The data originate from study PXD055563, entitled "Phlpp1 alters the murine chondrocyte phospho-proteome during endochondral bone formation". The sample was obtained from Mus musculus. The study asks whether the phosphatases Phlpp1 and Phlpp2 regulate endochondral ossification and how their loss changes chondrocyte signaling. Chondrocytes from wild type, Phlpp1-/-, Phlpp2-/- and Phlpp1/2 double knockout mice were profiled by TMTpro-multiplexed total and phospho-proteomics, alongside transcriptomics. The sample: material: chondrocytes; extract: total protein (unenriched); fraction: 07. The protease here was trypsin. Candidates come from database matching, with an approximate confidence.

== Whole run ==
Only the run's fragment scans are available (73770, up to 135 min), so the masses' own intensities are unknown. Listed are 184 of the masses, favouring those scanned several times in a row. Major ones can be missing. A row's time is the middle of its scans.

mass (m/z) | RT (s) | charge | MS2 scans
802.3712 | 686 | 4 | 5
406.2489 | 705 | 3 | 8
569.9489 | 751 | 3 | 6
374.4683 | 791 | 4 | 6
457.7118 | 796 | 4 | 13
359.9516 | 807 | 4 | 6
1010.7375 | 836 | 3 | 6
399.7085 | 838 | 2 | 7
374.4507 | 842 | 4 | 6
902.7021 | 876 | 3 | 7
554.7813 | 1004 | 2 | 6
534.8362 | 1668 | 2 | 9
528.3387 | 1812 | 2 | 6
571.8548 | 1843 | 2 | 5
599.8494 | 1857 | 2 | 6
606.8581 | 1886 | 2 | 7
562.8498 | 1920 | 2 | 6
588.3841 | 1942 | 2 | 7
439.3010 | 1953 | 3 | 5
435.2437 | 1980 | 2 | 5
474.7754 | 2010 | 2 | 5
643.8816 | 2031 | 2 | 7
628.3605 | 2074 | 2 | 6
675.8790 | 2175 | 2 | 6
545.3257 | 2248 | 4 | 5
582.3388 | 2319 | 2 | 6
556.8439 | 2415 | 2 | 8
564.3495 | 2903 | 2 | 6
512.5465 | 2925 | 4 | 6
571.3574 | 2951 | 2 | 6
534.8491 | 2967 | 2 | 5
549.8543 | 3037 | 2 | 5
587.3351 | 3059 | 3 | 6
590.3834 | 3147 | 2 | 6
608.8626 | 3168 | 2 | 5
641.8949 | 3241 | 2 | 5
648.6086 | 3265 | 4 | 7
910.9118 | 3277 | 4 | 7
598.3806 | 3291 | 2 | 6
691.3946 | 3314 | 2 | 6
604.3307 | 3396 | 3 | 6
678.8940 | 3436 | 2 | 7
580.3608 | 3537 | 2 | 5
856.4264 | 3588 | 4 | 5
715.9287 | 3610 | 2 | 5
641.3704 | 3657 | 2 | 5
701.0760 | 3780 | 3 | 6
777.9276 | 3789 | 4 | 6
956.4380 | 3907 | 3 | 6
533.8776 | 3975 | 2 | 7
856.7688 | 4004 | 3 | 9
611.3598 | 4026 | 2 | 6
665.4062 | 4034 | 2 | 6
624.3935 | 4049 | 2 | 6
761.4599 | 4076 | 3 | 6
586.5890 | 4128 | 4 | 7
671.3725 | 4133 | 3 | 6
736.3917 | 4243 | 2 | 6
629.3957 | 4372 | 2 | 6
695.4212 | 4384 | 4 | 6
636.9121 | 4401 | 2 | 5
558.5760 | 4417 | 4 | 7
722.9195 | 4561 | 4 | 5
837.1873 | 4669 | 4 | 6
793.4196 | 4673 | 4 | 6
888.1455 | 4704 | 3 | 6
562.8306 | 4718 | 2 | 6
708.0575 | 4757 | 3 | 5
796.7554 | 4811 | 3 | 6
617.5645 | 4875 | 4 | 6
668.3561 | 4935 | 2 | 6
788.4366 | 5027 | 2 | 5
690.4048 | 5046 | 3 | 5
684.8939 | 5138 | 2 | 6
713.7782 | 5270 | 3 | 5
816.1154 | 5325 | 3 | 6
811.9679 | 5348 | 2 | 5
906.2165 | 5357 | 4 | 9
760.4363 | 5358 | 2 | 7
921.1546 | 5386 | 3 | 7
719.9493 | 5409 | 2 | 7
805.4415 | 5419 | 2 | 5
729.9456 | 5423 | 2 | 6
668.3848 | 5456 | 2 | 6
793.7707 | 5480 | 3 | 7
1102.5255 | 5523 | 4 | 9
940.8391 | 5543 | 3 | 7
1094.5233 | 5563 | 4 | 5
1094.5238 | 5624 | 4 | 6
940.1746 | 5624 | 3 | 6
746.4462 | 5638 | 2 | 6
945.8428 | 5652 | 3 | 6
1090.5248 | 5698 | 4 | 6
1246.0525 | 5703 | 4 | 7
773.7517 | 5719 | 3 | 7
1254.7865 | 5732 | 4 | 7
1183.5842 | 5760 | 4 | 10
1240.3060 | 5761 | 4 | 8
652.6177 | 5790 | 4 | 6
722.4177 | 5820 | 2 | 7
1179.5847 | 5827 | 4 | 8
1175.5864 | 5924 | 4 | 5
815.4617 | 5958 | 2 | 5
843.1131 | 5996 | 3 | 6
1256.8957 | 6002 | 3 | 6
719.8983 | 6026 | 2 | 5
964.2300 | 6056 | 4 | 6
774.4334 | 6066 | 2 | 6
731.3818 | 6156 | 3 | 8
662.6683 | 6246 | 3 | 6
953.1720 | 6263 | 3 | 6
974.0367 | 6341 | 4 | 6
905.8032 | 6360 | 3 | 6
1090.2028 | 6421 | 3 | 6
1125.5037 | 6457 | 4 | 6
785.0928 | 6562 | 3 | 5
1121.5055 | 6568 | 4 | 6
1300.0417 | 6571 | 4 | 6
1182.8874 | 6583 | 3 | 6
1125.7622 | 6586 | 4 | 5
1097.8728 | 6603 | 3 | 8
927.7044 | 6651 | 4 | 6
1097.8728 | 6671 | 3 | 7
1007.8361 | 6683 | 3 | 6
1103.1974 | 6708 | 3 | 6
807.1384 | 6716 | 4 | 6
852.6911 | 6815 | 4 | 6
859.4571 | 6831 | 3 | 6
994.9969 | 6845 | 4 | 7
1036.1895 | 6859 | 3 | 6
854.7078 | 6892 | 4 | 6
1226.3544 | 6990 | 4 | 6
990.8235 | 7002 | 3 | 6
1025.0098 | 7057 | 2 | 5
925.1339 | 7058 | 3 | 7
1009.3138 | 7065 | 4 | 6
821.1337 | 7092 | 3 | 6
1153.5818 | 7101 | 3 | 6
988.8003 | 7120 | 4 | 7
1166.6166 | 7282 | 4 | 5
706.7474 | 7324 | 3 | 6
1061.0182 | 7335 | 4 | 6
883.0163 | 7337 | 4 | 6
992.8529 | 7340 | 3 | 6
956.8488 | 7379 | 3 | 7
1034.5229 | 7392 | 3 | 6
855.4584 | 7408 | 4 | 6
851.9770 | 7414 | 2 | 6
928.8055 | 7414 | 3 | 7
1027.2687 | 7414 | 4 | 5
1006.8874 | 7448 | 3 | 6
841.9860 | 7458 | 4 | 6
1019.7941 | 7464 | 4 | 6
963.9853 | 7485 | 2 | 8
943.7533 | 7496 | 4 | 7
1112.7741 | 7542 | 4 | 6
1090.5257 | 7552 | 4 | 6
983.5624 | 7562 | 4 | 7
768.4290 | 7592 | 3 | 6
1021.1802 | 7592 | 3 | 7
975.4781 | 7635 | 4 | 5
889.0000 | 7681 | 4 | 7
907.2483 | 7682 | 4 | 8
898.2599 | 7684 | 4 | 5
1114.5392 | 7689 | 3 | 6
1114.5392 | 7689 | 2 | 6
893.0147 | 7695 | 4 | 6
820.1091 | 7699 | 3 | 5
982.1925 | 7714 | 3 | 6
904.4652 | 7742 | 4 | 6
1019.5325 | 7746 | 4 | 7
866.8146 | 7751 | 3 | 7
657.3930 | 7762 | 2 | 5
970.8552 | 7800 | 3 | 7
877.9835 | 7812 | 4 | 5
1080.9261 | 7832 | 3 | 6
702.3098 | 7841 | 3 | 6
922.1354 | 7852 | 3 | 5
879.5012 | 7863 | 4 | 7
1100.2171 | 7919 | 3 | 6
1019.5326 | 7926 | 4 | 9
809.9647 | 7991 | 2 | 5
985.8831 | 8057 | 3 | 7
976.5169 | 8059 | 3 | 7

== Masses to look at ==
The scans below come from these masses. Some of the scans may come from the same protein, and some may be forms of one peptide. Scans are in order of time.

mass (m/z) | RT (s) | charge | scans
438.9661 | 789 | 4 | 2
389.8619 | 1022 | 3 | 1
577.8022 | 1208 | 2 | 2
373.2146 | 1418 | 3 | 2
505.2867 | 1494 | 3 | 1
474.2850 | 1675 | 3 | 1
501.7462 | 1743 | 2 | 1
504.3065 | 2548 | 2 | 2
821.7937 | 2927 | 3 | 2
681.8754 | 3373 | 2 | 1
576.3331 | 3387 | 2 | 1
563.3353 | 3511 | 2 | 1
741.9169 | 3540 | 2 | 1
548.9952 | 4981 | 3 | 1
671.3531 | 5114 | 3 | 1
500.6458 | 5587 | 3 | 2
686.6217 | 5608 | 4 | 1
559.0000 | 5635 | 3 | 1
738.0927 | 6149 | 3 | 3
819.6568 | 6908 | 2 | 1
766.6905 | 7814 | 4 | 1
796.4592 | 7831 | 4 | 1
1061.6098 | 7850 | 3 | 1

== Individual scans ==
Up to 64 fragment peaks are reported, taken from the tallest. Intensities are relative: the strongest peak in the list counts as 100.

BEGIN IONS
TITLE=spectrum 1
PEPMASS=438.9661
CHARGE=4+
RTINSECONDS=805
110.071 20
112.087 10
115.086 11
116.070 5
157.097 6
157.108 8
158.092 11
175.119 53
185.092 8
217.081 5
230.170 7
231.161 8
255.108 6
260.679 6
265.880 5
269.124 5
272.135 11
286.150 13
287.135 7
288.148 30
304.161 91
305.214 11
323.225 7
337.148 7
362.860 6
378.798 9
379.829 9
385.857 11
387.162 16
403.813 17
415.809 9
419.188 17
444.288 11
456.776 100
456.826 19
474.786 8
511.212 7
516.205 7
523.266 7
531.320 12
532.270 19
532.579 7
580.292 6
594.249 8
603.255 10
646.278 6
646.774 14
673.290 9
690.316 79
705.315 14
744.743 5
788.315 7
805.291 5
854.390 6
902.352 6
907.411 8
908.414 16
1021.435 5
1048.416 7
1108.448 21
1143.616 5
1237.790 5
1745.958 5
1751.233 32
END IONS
Peptide: [TMTpro]-RSPSSEDDRDER
Confidence in the match: 99%
Fragment ions: 175.119 = y1, 304.161 = y2, 419.188 = y3, 288.148 = y4++, 690.316 = y5, 511.212 = y8++, 1108.448 = y9, 603.255 = y10++, 646.774 = y11++, 231.161 = b1++, 532.270 = b7++, 157.108 = y1-H2O, 158.092 = y1-NH3, 286.150 = y2-H2O, 287.135 = y2-NH3, 673.290 = y5-NH3, 337.148 = y5-NH3++, 788.315 = y6-NH3, 594.249 = y10-H2O++, 531.320 = b2-NH3, 523.266 = b7-H2O++, 157.097 = SP-CO internal, 185.092 = SP internal, 217.081 = SE internal, 272.135 = DR internal, 387.162 = DDR internal, 516.205 = EDDR internal, 112.087 = imm. R-NH3, 305.214 = intact tag

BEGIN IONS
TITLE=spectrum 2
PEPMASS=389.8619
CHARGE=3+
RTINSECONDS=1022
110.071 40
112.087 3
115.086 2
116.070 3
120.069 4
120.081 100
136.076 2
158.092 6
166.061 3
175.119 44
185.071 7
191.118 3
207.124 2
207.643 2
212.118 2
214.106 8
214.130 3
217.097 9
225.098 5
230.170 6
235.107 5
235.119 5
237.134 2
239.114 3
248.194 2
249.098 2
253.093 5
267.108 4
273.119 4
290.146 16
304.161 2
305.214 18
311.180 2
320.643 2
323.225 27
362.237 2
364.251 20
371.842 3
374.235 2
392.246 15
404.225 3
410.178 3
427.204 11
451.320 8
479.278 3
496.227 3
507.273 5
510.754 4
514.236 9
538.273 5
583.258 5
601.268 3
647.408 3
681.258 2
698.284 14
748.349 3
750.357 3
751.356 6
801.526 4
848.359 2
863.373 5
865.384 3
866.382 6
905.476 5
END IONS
Peptide: [TMTpro]-FDSSHDR
Confidence in the match: 98%
Fragment ions: 175.119 = y1, 290.146 = y2, 427.204 = y3, 214.106 = y3++, 514.236 = y4, 601.268 = y5, 158.092 = y1-NH3, 273.119 = y2-NH3, 410.178 = y3-NH3, 496.227 = y4-H2O, 583.258 = y5-H2O, 698.284 = y6-H2O, 225.098 = SH internal, 253.093 = HD internal, 110.071 = imm. H, 112.087 = imm. R-NH3, 120.081 = imm. F, 305.214 = intact tag

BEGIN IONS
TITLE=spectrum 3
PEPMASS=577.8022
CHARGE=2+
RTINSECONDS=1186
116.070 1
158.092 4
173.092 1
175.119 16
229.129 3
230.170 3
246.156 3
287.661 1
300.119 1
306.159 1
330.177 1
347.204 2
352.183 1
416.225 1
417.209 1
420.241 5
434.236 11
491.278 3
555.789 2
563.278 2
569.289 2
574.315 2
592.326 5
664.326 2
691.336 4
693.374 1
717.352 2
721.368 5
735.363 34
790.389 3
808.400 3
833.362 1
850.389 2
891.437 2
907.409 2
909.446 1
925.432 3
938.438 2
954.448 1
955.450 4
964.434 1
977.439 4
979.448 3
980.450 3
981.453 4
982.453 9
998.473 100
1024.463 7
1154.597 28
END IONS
Peptide: [TMTpro]-DATESTAR
Confidence in the match: 99%
Fragment ions: 175.119 = y1, 246.156 = y2, 347.204 = y3, 434.236 = y4, 563.278 = y5, 664.326 = y6, 735.363 = y7, 420.241 = b1, 491.278 = b2, 592.326 = b3, 721.368 = b4, 808.400 = b5, 909.446 = b6, 158.092 = y1-NH3, 229.129 = y2-NH3, 330.177 = y3-NH3, 416.225 = y4-H2O, 417.209 = y4-NH3, 717.352 = y7-H2O, 574.315 = b3-H2O, 790.389 = b5-H2O, 891.437 = b6-H2O, 693.374 = a4, 569.289 = precursor-NH3++, 1154.597 = precursor

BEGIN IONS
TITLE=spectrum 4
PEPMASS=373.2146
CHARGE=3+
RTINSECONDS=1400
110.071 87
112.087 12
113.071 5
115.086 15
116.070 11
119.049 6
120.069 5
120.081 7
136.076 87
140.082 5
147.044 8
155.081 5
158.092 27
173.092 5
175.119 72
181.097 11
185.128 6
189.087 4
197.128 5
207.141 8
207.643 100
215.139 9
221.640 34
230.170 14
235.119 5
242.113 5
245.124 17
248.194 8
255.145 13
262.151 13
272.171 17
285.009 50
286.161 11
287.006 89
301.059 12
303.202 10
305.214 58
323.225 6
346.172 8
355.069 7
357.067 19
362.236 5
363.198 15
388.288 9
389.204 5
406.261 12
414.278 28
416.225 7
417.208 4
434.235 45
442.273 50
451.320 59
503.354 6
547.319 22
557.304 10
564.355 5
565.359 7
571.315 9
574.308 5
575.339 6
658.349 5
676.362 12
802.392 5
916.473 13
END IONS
Peptide: [TMTpro]-HELATSR
Confidence in the match: 99%
Fragment ions: 175.119 = y1, 262.151 = y2, 363.198 = y3, 434.235 = y4, 547.319 = y5, 676.362 = y6, 442.273 = b1, 221.640 = b1++, 571.315 = b2, 286.161 = b2++, 158.092 = y1-NH3, 245.124 = y2-NH3, 346.172 = y3-NH3, 416.225 = y4-H2O, 417.208 = y4-NH3, 658.349 = y6-H2O, 414.278 = a1, 110.071 = imm. H, 112.087 = imm. R-NH3, 305.214 = intact tag

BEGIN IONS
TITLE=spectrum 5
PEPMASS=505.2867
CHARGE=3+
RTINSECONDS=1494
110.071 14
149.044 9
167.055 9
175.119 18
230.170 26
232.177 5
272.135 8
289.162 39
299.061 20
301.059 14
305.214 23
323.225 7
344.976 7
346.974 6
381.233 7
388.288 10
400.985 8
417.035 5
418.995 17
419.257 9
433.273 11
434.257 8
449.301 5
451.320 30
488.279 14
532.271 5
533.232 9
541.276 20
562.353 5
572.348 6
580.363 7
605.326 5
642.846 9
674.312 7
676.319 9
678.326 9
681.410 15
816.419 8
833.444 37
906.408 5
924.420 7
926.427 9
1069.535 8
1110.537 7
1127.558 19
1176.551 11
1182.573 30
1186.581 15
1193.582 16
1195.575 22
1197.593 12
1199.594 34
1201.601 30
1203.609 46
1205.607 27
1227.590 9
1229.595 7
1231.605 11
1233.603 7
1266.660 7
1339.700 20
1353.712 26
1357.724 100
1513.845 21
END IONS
Peptide: [TMTpro]-QREDTEK[TMTpro]
Confidence in the match: 90%
Fragment ions: 451.320 = y1, 580.363 = y2, 681.410 = y3, 433.273 = b1, 833.444 = b4, 532.271 = b6++, 562.353 = y2-H2O, 572.348 = b2-NH3, 816.419 = b4-NH3, 1513.845 = precursor, 305.214 = intact tag

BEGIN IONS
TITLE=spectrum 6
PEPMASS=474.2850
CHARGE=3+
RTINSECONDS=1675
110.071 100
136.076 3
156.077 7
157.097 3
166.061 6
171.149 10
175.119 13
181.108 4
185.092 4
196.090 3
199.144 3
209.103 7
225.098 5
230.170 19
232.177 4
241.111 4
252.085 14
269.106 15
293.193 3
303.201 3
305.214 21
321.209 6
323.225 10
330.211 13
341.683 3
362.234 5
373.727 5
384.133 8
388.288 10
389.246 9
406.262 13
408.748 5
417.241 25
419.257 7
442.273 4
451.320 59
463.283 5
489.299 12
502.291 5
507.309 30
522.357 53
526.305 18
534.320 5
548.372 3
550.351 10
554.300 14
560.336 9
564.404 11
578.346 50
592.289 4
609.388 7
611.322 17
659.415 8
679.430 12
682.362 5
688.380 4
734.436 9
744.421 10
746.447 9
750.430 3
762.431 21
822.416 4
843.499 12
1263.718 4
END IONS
Peptide: [TMTpro]-TTAPSHAK[TMTpro]
Confidence in the match: 99%
Fragment ions: 451.320 = y1, 522.357 = y2, 659.415 = y3, 330.211 = y3++, 746.447 = y4, 373.727 = y4++, 843.499 = y5, 406.262 = b1, 507.309 = b2, 578.346 = b3, 762.431 = b5, 489.299 = b2-H2O, 560.336 = b3-H2O, 744.421 = b5-H2O, 550.351 = a3, 734.436 = a5, 157.097 = PS-CO internal, 181.108 = HA-CO internal, 185.092 = PS internal, 209.103 = HA internal, 225.098 = SH internal, 110.071 = imm. H, 305.214 = intact tag

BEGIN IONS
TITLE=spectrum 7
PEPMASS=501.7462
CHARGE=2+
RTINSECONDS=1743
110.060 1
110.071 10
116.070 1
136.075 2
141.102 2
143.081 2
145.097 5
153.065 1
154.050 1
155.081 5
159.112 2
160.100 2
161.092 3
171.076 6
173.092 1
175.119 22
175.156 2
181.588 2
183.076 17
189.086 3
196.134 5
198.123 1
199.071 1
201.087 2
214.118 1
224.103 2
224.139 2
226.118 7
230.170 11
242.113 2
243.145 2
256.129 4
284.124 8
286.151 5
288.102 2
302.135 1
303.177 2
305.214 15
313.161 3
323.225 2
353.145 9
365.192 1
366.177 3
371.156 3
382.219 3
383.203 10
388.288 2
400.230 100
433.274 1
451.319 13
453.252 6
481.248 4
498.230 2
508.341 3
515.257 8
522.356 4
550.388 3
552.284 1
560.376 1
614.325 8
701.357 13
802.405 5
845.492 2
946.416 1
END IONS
Peptide: [Acetyl]-SATSVDPQR
Confidence in the match: 99%
Fragment ions: 175.119 = y1, 303.177 = y2, 400.230 = y3, 515.257 = y4, 614.325 = y5, 701.357 = y6, 802.405 = y7, 201.087 = b2, 302.135 = b3, 286.151 = y2-NH3, 382.219 = y3-H2O, 383.203 = y3-NH3, 498.230 = y4-NH3, 183.076 = b2-H2O, 284.124 = b3-H2O, 371.156 = b4-H2O, 173.092 = a2, 161.092 = TS-CO internal, 171.076 = TS-H2O internal, 189.086 = TS internal, 198.123 = PQ-CO internal, 226.118 = PQ internal

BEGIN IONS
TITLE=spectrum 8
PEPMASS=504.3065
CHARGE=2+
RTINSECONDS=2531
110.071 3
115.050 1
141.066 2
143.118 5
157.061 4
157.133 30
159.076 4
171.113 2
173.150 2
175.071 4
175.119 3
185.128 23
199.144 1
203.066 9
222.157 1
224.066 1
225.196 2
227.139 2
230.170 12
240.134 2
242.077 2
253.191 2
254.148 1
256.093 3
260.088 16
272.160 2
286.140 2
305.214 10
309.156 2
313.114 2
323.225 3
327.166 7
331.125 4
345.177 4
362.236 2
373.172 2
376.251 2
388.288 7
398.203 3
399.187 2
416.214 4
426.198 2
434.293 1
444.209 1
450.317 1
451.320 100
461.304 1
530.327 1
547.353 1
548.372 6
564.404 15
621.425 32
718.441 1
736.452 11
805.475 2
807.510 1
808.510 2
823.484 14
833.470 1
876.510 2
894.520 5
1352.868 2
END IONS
Peptide: IASDGLK[TMTpro]
Confidence in the match: 99%
Fragment ions: 451.320 = y1, 564.404 = y2, 621.425 = y3, 736.452 = y4, 823.484 = y5, 894.520 = y6, 185.128 = b2, 272.160 = b3, 444.209 = b5, 434.293 = y1-NH3, 718.441 = y4-H2O, 805.475 = y5-H2O, 876.510 = y6-H2O, 254.148 = b3-H2O, 426.198 = b5-H2O, 157.133 = a2, 416.214 = a5, 141.066 = AS-H2O internal, 143.118 = GL-CO internal, 159.076 = AS internal, 171.113 = GL internal, 175.071 = SD-CO internal, 203.066 = SD internal, 242.077 = SDG-H2O internal, 260.088 = SDG internal, 286.140 = DGL internal, 331.125 = ASDG internal, 373.172 = SDGL internal, 305.214 = intact tag

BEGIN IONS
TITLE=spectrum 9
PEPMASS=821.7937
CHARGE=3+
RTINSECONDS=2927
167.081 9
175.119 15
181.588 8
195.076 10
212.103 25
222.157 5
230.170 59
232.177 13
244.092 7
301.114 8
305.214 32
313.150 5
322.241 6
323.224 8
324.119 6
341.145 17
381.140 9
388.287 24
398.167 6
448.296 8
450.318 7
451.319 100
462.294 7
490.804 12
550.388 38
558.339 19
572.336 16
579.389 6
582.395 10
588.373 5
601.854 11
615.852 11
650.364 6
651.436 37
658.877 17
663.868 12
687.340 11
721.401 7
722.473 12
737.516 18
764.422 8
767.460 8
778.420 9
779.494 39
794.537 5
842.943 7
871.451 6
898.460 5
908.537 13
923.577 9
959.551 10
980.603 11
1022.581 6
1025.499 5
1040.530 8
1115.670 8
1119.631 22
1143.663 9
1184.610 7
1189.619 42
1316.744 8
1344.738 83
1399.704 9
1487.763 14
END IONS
Peptide: [TMTpro]-K[TMTpro]GEGYSNPNEGATVK[TMTpro]
Confidence in the match: 99%
Fragment ions: 451.319 = y1, 550.388 = y2, 651.436 = y3, 722.473 = y4, 779.494 = y5, 908.537 = y6, 1022.581 = y7, 1119.631 = y8, 737.516 = b1, 794.537 = b2, 923.577 = b3, 462.294 = b3++, 980.603 = b4, 490.804 = b4++, 1143.663 = b5, 572.336 = b5++, 615.852 = b6++, 1344.738 = b7, 721.401 = b8++, 778.420 = b9++, 842.943 = b10++, 871.451 = b11++, 663.868 = b7-H2O++, 898.460 = b12-NH3++, 1115.670 = a5, 1316.744 = a7, 212.103 = NP internal, 244.092 = NE internal, 301.114 = NEG internal, 341.145 = PNE internal, 398.167 = PNEG internal, 305.214 = intact tag

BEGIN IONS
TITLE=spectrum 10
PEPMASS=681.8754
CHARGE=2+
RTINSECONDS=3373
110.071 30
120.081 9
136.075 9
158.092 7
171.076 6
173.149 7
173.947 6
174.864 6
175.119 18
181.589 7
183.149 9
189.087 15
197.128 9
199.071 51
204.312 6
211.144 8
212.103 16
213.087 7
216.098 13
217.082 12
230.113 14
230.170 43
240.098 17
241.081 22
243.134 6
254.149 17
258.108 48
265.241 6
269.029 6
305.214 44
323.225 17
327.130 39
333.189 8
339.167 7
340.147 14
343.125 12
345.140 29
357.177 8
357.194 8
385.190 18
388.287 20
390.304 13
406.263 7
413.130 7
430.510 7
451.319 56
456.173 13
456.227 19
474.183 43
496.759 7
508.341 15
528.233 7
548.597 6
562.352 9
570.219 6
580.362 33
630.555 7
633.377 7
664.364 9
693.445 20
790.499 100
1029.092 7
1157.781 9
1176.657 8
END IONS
Peptide: DTQEVPLEK[TMTpro]
Confidence in the match: 99%
Fragment ions: 451.319 = y1, 580.362 = y2, 693.445 = y3, 790.499 = y4, 217.082 = b2, 345.140 = b3, 474.183 = b4, 562.352 = y2-H2O, 199.071 = b2-H2O, 327.130 = b3-H2O, 456.173 = b4-H2O, 189.087 = a2, 339.167 = QEV-H2O internal, 357.177 = QEV internal, 305.214 = intact tag

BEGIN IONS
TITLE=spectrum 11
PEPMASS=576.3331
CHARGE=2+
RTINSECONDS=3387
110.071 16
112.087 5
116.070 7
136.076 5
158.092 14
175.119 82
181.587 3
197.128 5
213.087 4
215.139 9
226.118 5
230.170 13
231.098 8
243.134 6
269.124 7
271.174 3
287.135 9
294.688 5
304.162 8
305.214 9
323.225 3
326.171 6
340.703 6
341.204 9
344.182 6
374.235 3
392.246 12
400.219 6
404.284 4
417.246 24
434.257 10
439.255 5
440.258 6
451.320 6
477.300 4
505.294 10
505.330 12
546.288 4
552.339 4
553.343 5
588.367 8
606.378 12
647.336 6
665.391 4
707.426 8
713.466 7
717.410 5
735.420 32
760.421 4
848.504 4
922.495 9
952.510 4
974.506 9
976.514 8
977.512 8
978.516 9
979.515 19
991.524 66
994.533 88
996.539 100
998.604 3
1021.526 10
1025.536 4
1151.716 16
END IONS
Peptide: [TMTpro]-SLTEIER
Confidence in the match: 99%
Fragment ions: 175.119 = y1, 304.162 = y2, 417.246 = y3, 546.288 = y4, 647.336 = y5, 760.421 = y6, 392.246 = b1, 505.330 = b2, 606.378 = b3, 735.420 = b4, 848.504 = b5, 158.092 = y1-NH3, 287.135 = y2-NH3, 400.219 = y3-NH3, 588.367 = b3-H2O, 717.410 = b4-H2O, 707.426 = a4, 326.171 = LTE-H2O internal, 344.182 = LTE internal, 112.087 = imm. R-NH3, 305.214 = intact tag

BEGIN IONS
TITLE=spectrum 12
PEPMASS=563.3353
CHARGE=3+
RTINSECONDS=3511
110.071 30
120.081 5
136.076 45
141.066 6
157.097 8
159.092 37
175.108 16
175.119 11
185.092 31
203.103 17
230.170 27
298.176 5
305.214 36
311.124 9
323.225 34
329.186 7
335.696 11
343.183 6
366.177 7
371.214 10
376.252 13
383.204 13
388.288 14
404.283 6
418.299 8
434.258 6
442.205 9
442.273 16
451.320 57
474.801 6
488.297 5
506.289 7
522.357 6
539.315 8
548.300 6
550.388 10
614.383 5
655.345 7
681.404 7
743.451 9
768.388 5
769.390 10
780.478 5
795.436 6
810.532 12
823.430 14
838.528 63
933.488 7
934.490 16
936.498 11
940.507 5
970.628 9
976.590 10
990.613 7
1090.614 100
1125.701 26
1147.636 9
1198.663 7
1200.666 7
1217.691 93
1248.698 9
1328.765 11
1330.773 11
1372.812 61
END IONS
Peptide: TTLPERPLTEVK[TMTpro]
Confidence in the match: 99%
Fragment ions: 451.320 = y1, 550.388 = y2, 780.478 = y4, 990.613 = y6, 1372.812 = y9, 743.451 = y10++, 203.103 = b2, 795.436 = b7, 185.092 = b2-H2O, 298.176 = b3-H2O, 175.108 = a2, 383.204 = PER internal, 305.214 = intact tag

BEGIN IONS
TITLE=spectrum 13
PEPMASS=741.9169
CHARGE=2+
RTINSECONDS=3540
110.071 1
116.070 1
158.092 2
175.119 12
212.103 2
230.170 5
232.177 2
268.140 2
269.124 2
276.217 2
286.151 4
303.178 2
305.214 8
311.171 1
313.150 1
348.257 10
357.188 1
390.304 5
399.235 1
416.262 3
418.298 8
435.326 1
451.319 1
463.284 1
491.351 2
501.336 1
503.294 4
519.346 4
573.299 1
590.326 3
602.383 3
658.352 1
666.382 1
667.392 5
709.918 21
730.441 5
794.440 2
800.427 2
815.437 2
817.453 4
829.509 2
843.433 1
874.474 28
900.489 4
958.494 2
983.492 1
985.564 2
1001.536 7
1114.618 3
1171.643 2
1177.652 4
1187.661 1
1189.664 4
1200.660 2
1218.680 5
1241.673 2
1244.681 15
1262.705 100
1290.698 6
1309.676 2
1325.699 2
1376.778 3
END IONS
Peptide: [TMTpro]-LTM[Oxidation]QVSSLQR
Confidence in the match: 99%
Fragment ions: 175.119 = y1, 303.178 = y2, 416.262 = y3, 503.294 = y4, 590.326 = y5, 817.453 = y7, 418.298 = b1, 519.346 = b2, 666.382 = b3, 794.440 = b4, 158.092 = y1-NH3, 286.151 = y2-NH3, 399.235 = y3-NH3, 573.299 = y5-NH3, 800.427 = y7-NH3, 900.489 = y8-CH4SO, 1001.536 = y9-CH4SO, 501.336 = b2-H2O, 602.383 = b3-CH4SO, 730.441 = b4-CH4SO, 829.509 = b5-CH4SO, 1290.698 = b9-H2O, 390.304 = a1, 491.351 = a2, 709.918 = precursor-CH4SO++, 305.214 = intact tag

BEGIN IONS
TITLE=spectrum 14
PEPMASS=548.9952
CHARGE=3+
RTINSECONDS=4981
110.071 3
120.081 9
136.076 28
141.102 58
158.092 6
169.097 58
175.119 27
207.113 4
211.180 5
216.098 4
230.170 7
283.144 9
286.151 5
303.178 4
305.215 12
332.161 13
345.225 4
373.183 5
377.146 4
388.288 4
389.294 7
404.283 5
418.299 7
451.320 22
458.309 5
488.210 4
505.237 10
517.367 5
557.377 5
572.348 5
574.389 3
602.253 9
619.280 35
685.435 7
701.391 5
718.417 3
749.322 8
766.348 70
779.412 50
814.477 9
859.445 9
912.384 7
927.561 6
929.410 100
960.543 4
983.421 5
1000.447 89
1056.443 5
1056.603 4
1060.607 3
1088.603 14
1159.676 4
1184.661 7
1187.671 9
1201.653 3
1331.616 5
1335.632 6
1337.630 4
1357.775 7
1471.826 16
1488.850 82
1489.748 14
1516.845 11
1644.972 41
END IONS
Peptide: [TMTpro]-RQELEQVLGIR
Confidence in the match: 90%
Fragment ions: 175.119 = y1, 345.225 = y3, 458.309 = y4, 557.377 = y5, 685.435 = y6, 814.477 = y7, 927.561 = y8, 1056.603 = y9, 1184.661 = y10, 718.417 = b3, 960.543 = b5, 1088.603 = b6, 1187.671 = b7, 1357.775 = b9, 158.092 = y1-NH3, 572.348 = b2-NH3, 701.391 = b3-NH3, 1060.607 = a6, 1159.676 = a7, 1644.972 = precursor, 305.215 = intact tag

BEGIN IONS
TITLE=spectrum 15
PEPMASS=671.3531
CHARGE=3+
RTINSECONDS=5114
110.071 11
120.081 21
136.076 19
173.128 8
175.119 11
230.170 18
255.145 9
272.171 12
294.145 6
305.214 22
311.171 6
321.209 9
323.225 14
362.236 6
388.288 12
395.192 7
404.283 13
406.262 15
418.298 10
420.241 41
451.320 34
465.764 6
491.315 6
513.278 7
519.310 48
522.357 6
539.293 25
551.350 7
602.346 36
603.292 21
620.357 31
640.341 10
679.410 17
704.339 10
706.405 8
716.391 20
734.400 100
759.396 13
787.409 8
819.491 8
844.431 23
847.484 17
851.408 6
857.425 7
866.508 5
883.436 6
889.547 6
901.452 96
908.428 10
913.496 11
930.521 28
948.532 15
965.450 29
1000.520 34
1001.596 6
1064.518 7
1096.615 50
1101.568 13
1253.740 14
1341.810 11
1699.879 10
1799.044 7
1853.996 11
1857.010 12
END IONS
Peptide: [TMTpro]-DVTNLTVGGFTPM[Oxidation]SPR
Confidence in the match: 99%
Fragment ions: 175.119 = y1, 272.171 = y2, 603.292 = y5, 704.339 = y6, 851.408 = y7, 908.428 = y8, 965.450 = y9, 1064.518 = y10, 420.241 = b1, 519.310 = b2, 620.357 = b3, 734.400 = b4, 847.484 = b5, 948.532 = b6, 255.145 = y2-NH3, 539.293 = y5-CH4SO, 640.341 = y6-CH4SO, 787.409 = y7-CH4SO, 844.431 = y8-CH4SO, 901.452 = y9-CH4SO, 1000.520 = y10-CH4SO, 1101.568 = y11-CH4SO, 602.346 = b3-H2O, 716.391 = b4-H2O, 930.521 = b6-H2O, 491.315 = a2, 706.405 = a4, 819.491 = a5, 120.081 = imm. F, 305.214 = intact tag

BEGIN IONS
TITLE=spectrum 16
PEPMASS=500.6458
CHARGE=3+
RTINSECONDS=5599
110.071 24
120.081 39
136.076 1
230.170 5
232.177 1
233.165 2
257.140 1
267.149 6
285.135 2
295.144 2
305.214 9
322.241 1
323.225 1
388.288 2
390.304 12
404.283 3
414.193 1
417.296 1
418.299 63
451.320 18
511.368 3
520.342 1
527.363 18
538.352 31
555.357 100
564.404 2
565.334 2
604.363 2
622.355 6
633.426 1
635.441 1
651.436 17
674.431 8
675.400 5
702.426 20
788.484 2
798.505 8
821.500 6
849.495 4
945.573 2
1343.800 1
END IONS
Peptide: [TMTpro]-IHFFLSK[TMTpro]
Confidence in the match: 99%
Fragment ions: 451.320 = y1, 538.352 = y2, 651.436 = y3, 798.505 = y4, 945.573 = y5, 418.299 = b1, 555.357 = b2, 702.426 = b3, 849.495 = b4, 520.342 = y2-H2O, 633.426 = y3-H2O, 390.304 = a1, 527.363 = a2, 674.431 = a3, 821.500 = a4, 257.140 = HF-CO internal, 267.149 = FF-CO internal, 285.135 = HF internal, 295.144 = FF internal, 110.071 = imm. H, 120.081 = imm. F, 305.214 = intact tag

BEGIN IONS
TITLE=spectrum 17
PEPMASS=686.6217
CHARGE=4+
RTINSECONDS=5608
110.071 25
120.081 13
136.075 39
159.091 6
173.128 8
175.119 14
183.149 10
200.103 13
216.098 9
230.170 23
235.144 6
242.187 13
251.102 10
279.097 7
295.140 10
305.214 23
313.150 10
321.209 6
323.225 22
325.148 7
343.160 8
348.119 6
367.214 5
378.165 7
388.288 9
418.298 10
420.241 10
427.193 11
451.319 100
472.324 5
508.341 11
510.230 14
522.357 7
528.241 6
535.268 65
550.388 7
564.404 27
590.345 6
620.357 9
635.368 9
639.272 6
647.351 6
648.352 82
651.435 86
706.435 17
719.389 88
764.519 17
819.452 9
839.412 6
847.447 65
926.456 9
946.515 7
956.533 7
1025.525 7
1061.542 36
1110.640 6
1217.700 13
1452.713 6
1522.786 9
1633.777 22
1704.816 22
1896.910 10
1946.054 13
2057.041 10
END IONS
Peptide: [TMTpro]-DDIAQVDYVEPSQNTISLK[TMTpro]
Confidence in the match: 99%
Fragment ions: 451.319 = y1, 564.404 = y2, 651.435 = y3, 764.519 = y4, 420.241 = b1, 535.268 = b2, 648.352 = b3, 719.389 = b4, 847.447 = b5, 946.515 = b6, 1061.542 = b7, 1452.713 = b10, 620.357 = a3, 819.452 = a5, 200.103 = AQ internal, 216.098 = SQ internal, 251.102 = DY-CO internal, 279.097 = DY internal, 295.140 = PSQ-H2O internal, 313.150 = PSQ internal, 343.160 = QVD internal, 378.165 = VDY internal, 427.193 = PSQN internal, 528.241 = PSQNT internal, 136.075 = imm. Y, 305.214 = intact tag

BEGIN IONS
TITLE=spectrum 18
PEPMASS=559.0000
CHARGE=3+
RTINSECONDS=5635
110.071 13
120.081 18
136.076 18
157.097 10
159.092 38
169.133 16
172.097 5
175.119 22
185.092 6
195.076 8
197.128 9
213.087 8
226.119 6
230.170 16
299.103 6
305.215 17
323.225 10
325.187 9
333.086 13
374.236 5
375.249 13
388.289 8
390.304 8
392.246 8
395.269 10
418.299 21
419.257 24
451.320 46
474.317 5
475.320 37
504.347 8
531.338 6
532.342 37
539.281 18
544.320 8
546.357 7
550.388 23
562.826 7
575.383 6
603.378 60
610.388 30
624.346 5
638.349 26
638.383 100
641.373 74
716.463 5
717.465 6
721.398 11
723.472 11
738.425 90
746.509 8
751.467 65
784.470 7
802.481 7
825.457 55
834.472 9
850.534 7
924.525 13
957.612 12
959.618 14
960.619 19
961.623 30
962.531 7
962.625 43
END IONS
Peptide: [TMTpro]-LGYLVSPPQQIR
Confidence in the match: 99%
Fragment ions: 175.119 = y1, 544.320 = y4, 641.373 = y5, 738.425 = y6, 825.457 = y7, 924.525 = y8, 418.299 = b1, 475.320 = b2, 638.383 = b3, 751.467 = b4, 850.534 = b5, 624.346 = y5-NH3, 721.398 = y6-NH3, 390.304 = a1, 610.388 = a3, 723.472 = a4, 157.097 = SP-CO internal, 185.092 = SP internal, 226.119 = PQ internal, 136.076 = imm. Y, 305.215 = intact tag

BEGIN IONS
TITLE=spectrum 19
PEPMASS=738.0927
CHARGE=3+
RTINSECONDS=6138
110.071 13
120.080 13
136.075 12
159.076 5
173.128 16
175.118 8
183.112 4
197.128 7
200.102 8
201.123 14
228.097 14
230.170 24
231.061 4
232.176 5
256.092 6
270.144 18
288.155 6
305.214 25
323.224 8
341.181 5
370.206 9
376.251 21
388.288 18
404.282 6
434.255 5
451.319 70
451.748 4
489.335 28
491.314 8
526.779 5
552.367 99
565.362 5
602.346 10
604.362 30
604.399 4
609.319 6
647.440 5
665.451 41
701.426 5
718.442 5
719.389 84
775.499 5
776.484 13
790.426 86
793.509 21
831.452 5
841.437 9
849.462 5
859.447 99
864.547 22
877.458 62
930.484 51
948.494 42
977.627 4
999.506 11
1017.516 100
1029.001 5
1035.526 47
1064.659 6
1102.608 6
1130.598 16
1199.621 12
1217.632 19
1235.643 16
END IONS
Peptide: [TMTpro]-AIDDASASISLAQLTK[TMTpro]
Confidence in the match: 99%
Fragment ions: 451.319 = y1, 552.367 = y2, 665.451 = y3, 793.509 = y4, 864.547 = y5, 977.627 = y6, 1064.659 = y7, 376.251 = b1, 489.335 = b2, 604.362 = b3, 719.389 = b4, 790.426 = b5, 877.458 = b6, 948.494 = b7, 1035.526 = b8, 1235.643 = b10, 647.440 = y3-H2O, 775.499 = y4-H2O, 776.484 = y4-NH3, 859.447 = b6-H2O, 930.484 = b7-H2O, 1017.516 = b8-H2O, 1130.598 = b9-H2O, 1217.632 = b10-H2O, 849.462 = a6, 159.076 = AS internal, 173.128 = SI-CO internal, 183.112 = SI-H2O internal, 200.102 = AQ internal, 201.123 = SI internal, 231.061 = DD internal, 270.144 = SIS-H2O internal, 288.155 = SIS internal, 305.214 = intact tag

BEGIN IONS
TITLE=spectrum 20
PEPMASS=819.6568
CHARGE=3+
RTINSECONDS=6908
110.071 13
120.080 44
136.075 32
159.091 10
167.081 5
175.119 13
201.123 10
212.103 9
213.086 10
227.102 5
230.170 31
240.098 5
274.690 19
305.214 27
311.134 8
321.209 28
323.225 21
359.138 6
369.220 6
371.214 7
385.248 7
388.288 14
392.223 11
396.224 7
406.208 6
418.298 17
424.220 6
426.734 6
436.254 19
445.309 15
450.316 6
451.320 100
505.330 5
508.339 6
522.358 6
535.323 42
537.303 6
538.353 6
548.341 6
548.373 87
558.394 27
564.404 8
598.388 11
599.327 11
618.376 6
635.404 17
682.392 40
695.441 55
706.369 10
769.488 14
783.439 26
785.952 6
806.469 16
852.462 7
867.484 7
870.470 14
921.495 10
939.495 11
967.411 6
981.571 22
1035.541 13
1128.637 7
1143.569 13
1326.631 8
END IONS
Peptide: no confident match

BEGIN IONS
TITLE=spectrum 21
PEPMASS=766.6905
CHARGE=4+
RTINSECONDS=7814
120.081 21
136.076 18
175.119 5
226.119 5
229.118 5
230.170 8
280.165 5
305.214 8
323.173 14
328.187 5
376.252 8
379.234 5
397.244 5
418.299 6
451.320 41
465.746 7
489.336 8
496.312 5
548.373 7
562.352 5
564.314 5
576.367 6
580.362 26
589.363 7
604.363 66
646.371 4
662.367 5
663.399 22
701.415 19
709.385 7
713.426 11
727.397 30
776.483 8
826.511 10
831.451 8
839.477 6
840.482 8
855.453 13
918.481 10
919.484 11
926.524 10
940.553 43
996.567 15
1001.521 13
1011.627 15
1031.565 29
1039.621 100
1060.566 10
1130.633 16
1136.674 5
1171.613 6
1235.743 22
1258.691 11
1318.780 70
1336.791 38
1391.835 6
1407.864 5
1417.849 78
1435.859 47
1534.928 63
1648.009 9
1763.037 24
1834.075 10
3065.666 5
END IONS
Peptide: [TMTpro]-ALSHLNVPVTVVLDAAVGYIM[Oxidation]EK[TMTpro]
Confidence in the match: 99%
Fragment ions: 451.320 = y1, 580.362 = y2, 727.397 = y3, 840.482 = y4, 1060.566 = y6, 376.252 = b1, 489.336 = b2, 576.367 = b3, 713.426 = b4, 826.511 = b5, 940.553 = b6, 1039.621 = b7, 1136.674 = b8, 1235.743 = b9, 1336.791 = b10, 1435.859 = b11, 1534.928 = b12, 1648.009 = b13, 1763.037 = b14, 1834.075 = b15, 562.352 = y2-H2O, 663.399 = y3-CH4SO, 709.385 = y3-H2O, 776.483 = y4-CH4SO, 996.567 = y6-CH4SO, 1318.780 = b10-H2O, 1417.849 = b11-H2O, 548.373 = a3, 1011.627 = a7, 1407.864 = a11, 229.118 = LD internal, 328.187 = VLD internal, 397.244 = VPVT internal, 496.312 = PVTVV internal, 136.076 = imm. Y, 305.214 = intact tag
Probable co-eluting peptide: [TMTpro]-ALDPPQLQVISNAMNLLR, 3+, precursor 766.44. Ions: 175.119 = y1, 604.363 = b3, 646.371 = y5, 701.415 = b4, 831.451 = y7, 918.481 = y8, 926.524 = b6, 1031.565 = y9, 1130.633 = y10, 1258.691 = y11

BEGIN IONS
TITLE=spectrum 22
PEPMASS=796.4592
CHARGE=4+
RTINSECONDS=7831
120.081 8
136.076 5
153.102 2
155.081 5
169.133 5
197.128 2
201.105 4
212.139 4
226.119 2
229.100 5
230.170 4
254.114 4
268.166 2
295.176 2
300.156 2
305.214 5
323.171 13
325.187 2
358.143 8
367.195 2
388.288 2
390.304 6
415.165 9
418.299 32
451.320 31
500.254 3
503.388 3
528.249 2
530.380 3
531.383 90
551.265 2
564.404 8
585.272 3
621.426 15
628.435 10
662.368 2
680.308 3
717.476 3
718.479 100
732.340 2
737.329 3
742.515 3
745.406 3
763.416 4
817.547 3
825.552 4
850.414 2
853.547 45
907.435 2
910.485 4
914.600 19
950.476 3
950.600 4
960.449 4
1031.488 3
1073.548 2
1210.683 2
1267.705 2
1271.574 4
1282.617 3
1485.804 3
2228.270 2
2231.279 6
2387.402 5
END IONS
Peptide: [TMTpro]-IIPPQPMEGLGFLDALNSAPVPGIK[TMTpro]
Confidence in the match: 99%
Fragment ions: 451.320 = y1, 564.404 = y2, 621.426 = y3, 718.479 = y4, 817.547 = y5, 914.600 = y6, 418.299 = b1, 531.383 = b2, 628.435 = b3, 853.547 = b5, 950.600 = b6, 1210.683 = b8, 1267.705 = b9, 390.304 = a1, 503.388 = a2, 825.552 = a5, 155.081 = PG internal, 169.133 = PV-CO internal, 197.128 = PV internal, 201.105 = PM-CO internal, 226.119 = PQ internal, 229.100 = PM internal, 268.166 = APV internal, 300.156 = EGL internal, 323.171 = PPQ internal, 358.143 = PME internal, 415.165 = PMEG internal, 528.249 = PMEGL internal, 551.265 = PPQPM internal, 585.272 = PMEGLG internal, 680.308 = PPQPME internal, 120.081 = imm. F, 305.214 = intact tag

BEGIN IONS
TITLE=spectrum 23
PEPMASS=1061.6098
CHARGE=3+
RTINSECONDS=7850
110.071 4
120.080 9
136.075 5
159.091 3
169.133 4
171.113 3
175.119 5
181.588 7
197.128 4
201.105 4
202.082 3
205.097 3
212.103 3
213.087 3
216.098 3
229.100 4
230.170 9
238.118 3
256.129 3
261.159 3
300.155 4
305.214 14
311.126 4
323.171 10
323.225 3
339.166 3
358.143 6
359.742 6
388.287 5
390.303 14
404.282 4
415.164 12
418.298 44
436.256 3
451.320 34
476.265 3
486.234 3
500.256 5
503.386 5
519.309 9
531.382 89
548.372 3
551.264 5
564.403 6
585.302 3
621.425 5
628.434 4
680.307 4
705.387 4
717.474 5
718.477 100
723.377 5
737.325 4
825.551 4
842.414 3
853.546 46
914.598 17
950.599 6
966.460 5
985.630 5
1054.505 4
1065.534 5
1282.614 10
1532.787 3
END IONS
Same neutral mass as scan 22, in a different charge state and at about the same time. Shared peaks include scan 22's b3, b5, b6, y1, y2, y3, y4 and y6.
Peptide: [TMTpro]-IIPPQPMEGLGFLDALNSAPVPGIK[TMTpro]
Confidence in the match: 90%
Fragment ions: 451.320 = y1, 564.403 = y2, 621.425 = y3, 718.477 = y4, 359.742 = y4++, 914.598 = y6, 985.630 = y7, 418.298 = b1, 531.382 = b2, 628.434 = b3, 853.546 = b5, 950.599 = b6, 390.303 = a1, 503.386 = a2, 825.551 = a5, 169.133 = PV-CO internal, 171.113 = GL internal, 197.128 = PV internal, 201.105 = PM-CO internal, 202.082 = NS internal, 205.097 = GF internal, 229.100 = PM internal, 238.118 = SAP-H2O internal, 256.129 = SAP internal, 261.159 = FL internal, 300.155 = EGL internal, 323.171 = PPQ internal, 358.143 = PME internal, 415.164 = PMEG internal, 436.256 = IPPQ internal, 551.264 = PPQPM internal, 680.307 = PPQPME internal, 120.080 = imm. F, 305.214 = intact tag

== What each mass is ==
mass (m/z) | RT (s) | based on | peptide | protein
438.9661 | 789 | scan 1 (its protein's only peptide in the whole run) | [TMTpro]-RSPSSEDDRDER | Katnb1 (rests on one peptide)
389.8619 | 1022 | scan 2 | [TMTpro]-FDSSHDR | Fkbp5
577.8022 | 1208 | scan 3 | [TMTpro]-DATESTAR | Supt5h
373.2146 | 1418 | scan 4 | [TMTpro]-HELATSR | Hip1
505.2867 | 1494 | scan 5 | [TMTpro]-QREDTEK[TMTpro] | Hip1
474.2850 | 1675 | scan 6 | [TMTpro]-TTAPSHAK[TMTpro] | Ppp1r10
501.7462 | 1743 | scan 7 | [Acetyl]-SATSVDPQR | Ythdf1
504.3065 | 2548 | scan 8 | IASDGLK[TMTpro] | Rps3a
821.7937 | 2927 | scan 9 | [TMTpro]-K[TMTpro]GEGYSNPNEGATVK[TMTpro] | Fkbp5
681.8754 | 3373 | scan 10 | DTQEVPLEK[TMTpro] | Ythdf1 (or a close relative)
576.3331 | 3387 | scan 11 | [TMTpro]-SLTEIER | Hip1
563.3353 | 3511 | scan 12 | TTLPERPLTEVK[TMTpro] | Ppp1r10
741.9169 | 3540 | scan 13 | [TMTpro]-LTM[Oxidation]QVSSLQR | Dek
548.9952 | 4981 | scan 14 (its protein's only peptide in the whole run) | [TMTpro]-RQELEQVLGIR | Smarcd2 (rests on one peptide)
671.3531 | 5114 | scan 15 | [TMTpro]-DVTNLTVGGFTPM[Oxidation]SPR | Supt5h
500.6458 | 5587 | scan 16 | [TMTpro]-IHFFLSK[TMTpro] | Dek
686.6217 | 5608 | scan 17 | [TMTpro]-DDIAQVDYVEPSQNTISLK[TMTpro] | Supt5h
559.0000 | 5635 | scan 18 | [TMTpro]-LGYLVSPPQQIR | Rbbp6
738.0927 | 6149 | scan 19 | [TMTpro]-AIDDASASISLAQLTK[TMTpro] | Rbbp6
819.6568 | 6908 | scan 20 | unknown | -
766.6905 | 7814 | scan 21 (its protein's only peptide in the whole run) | [TMTpro]-ALSHLNVPVTVVLDAAVGYIM[Oxidation]EK[TMTpro] | Eif2b1 (rests on one peptide)
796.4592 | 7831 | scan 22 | [TMTpro]-IIPPQPMEGLGFLDALNSAPVPGIK[TMTpro] | Ppp1r10
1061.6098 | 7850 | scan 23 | [TMTpro]-IIPPQPMEGLGFLDALNSAPVPGIK[TMTpro] | Ppp1r10

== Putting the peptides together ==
- Scans 2 and 9: 2 peptides of Peptidyl-prolyl cis-trans isomerase FKBP5 (Fkbp5, Q64378). These scans cover residues 67-73 and 155-169 of its 456 residues.
- Scans 3, 15 and 17: 3 peptides of Transcription elongation factor SPT5 (Supt5h, O55201). These scans cover residues 286-304, 651-666 and 720-727 of its 1082 residues.
- Scans 4, 5 and 11: 3 peptides of Huntingtin-interacting protein 1 (Hip1, Q8VD75). These scans cover residues 443-449, 453-459 and 532-538 of its 1029 residues.
- Scans 6, 12, 22 and 23: 3 peptides of Serine/threonine-protein phosphatase 1 regulatory subunit 10 (Ppp1r10, Q80W00). These scans cover residues 168-179, 200-207 and 280-304 of its 888 residues.
- Scans 7 and 10: 2 peptides of YTH domain-containing family protein 1 (Ythdf1, P59326). These scans cover residues 2-10 and 507-515 of its 559 residues. 1 of the peptides could also come from a close relative.
- Scans 13 and 16: 2 peptides of Protein DEK (Dek, Q7TNV0). These scans cover residues 70-79 and 98-104 of its 380 residues.
- Scans 18 and 19: 2 peptides of E3 ubiquitin-protein ligase RBBP6 (Rbbp6, P97868). These scans cover residues 101-116 and 512-523 of its 1790 residues.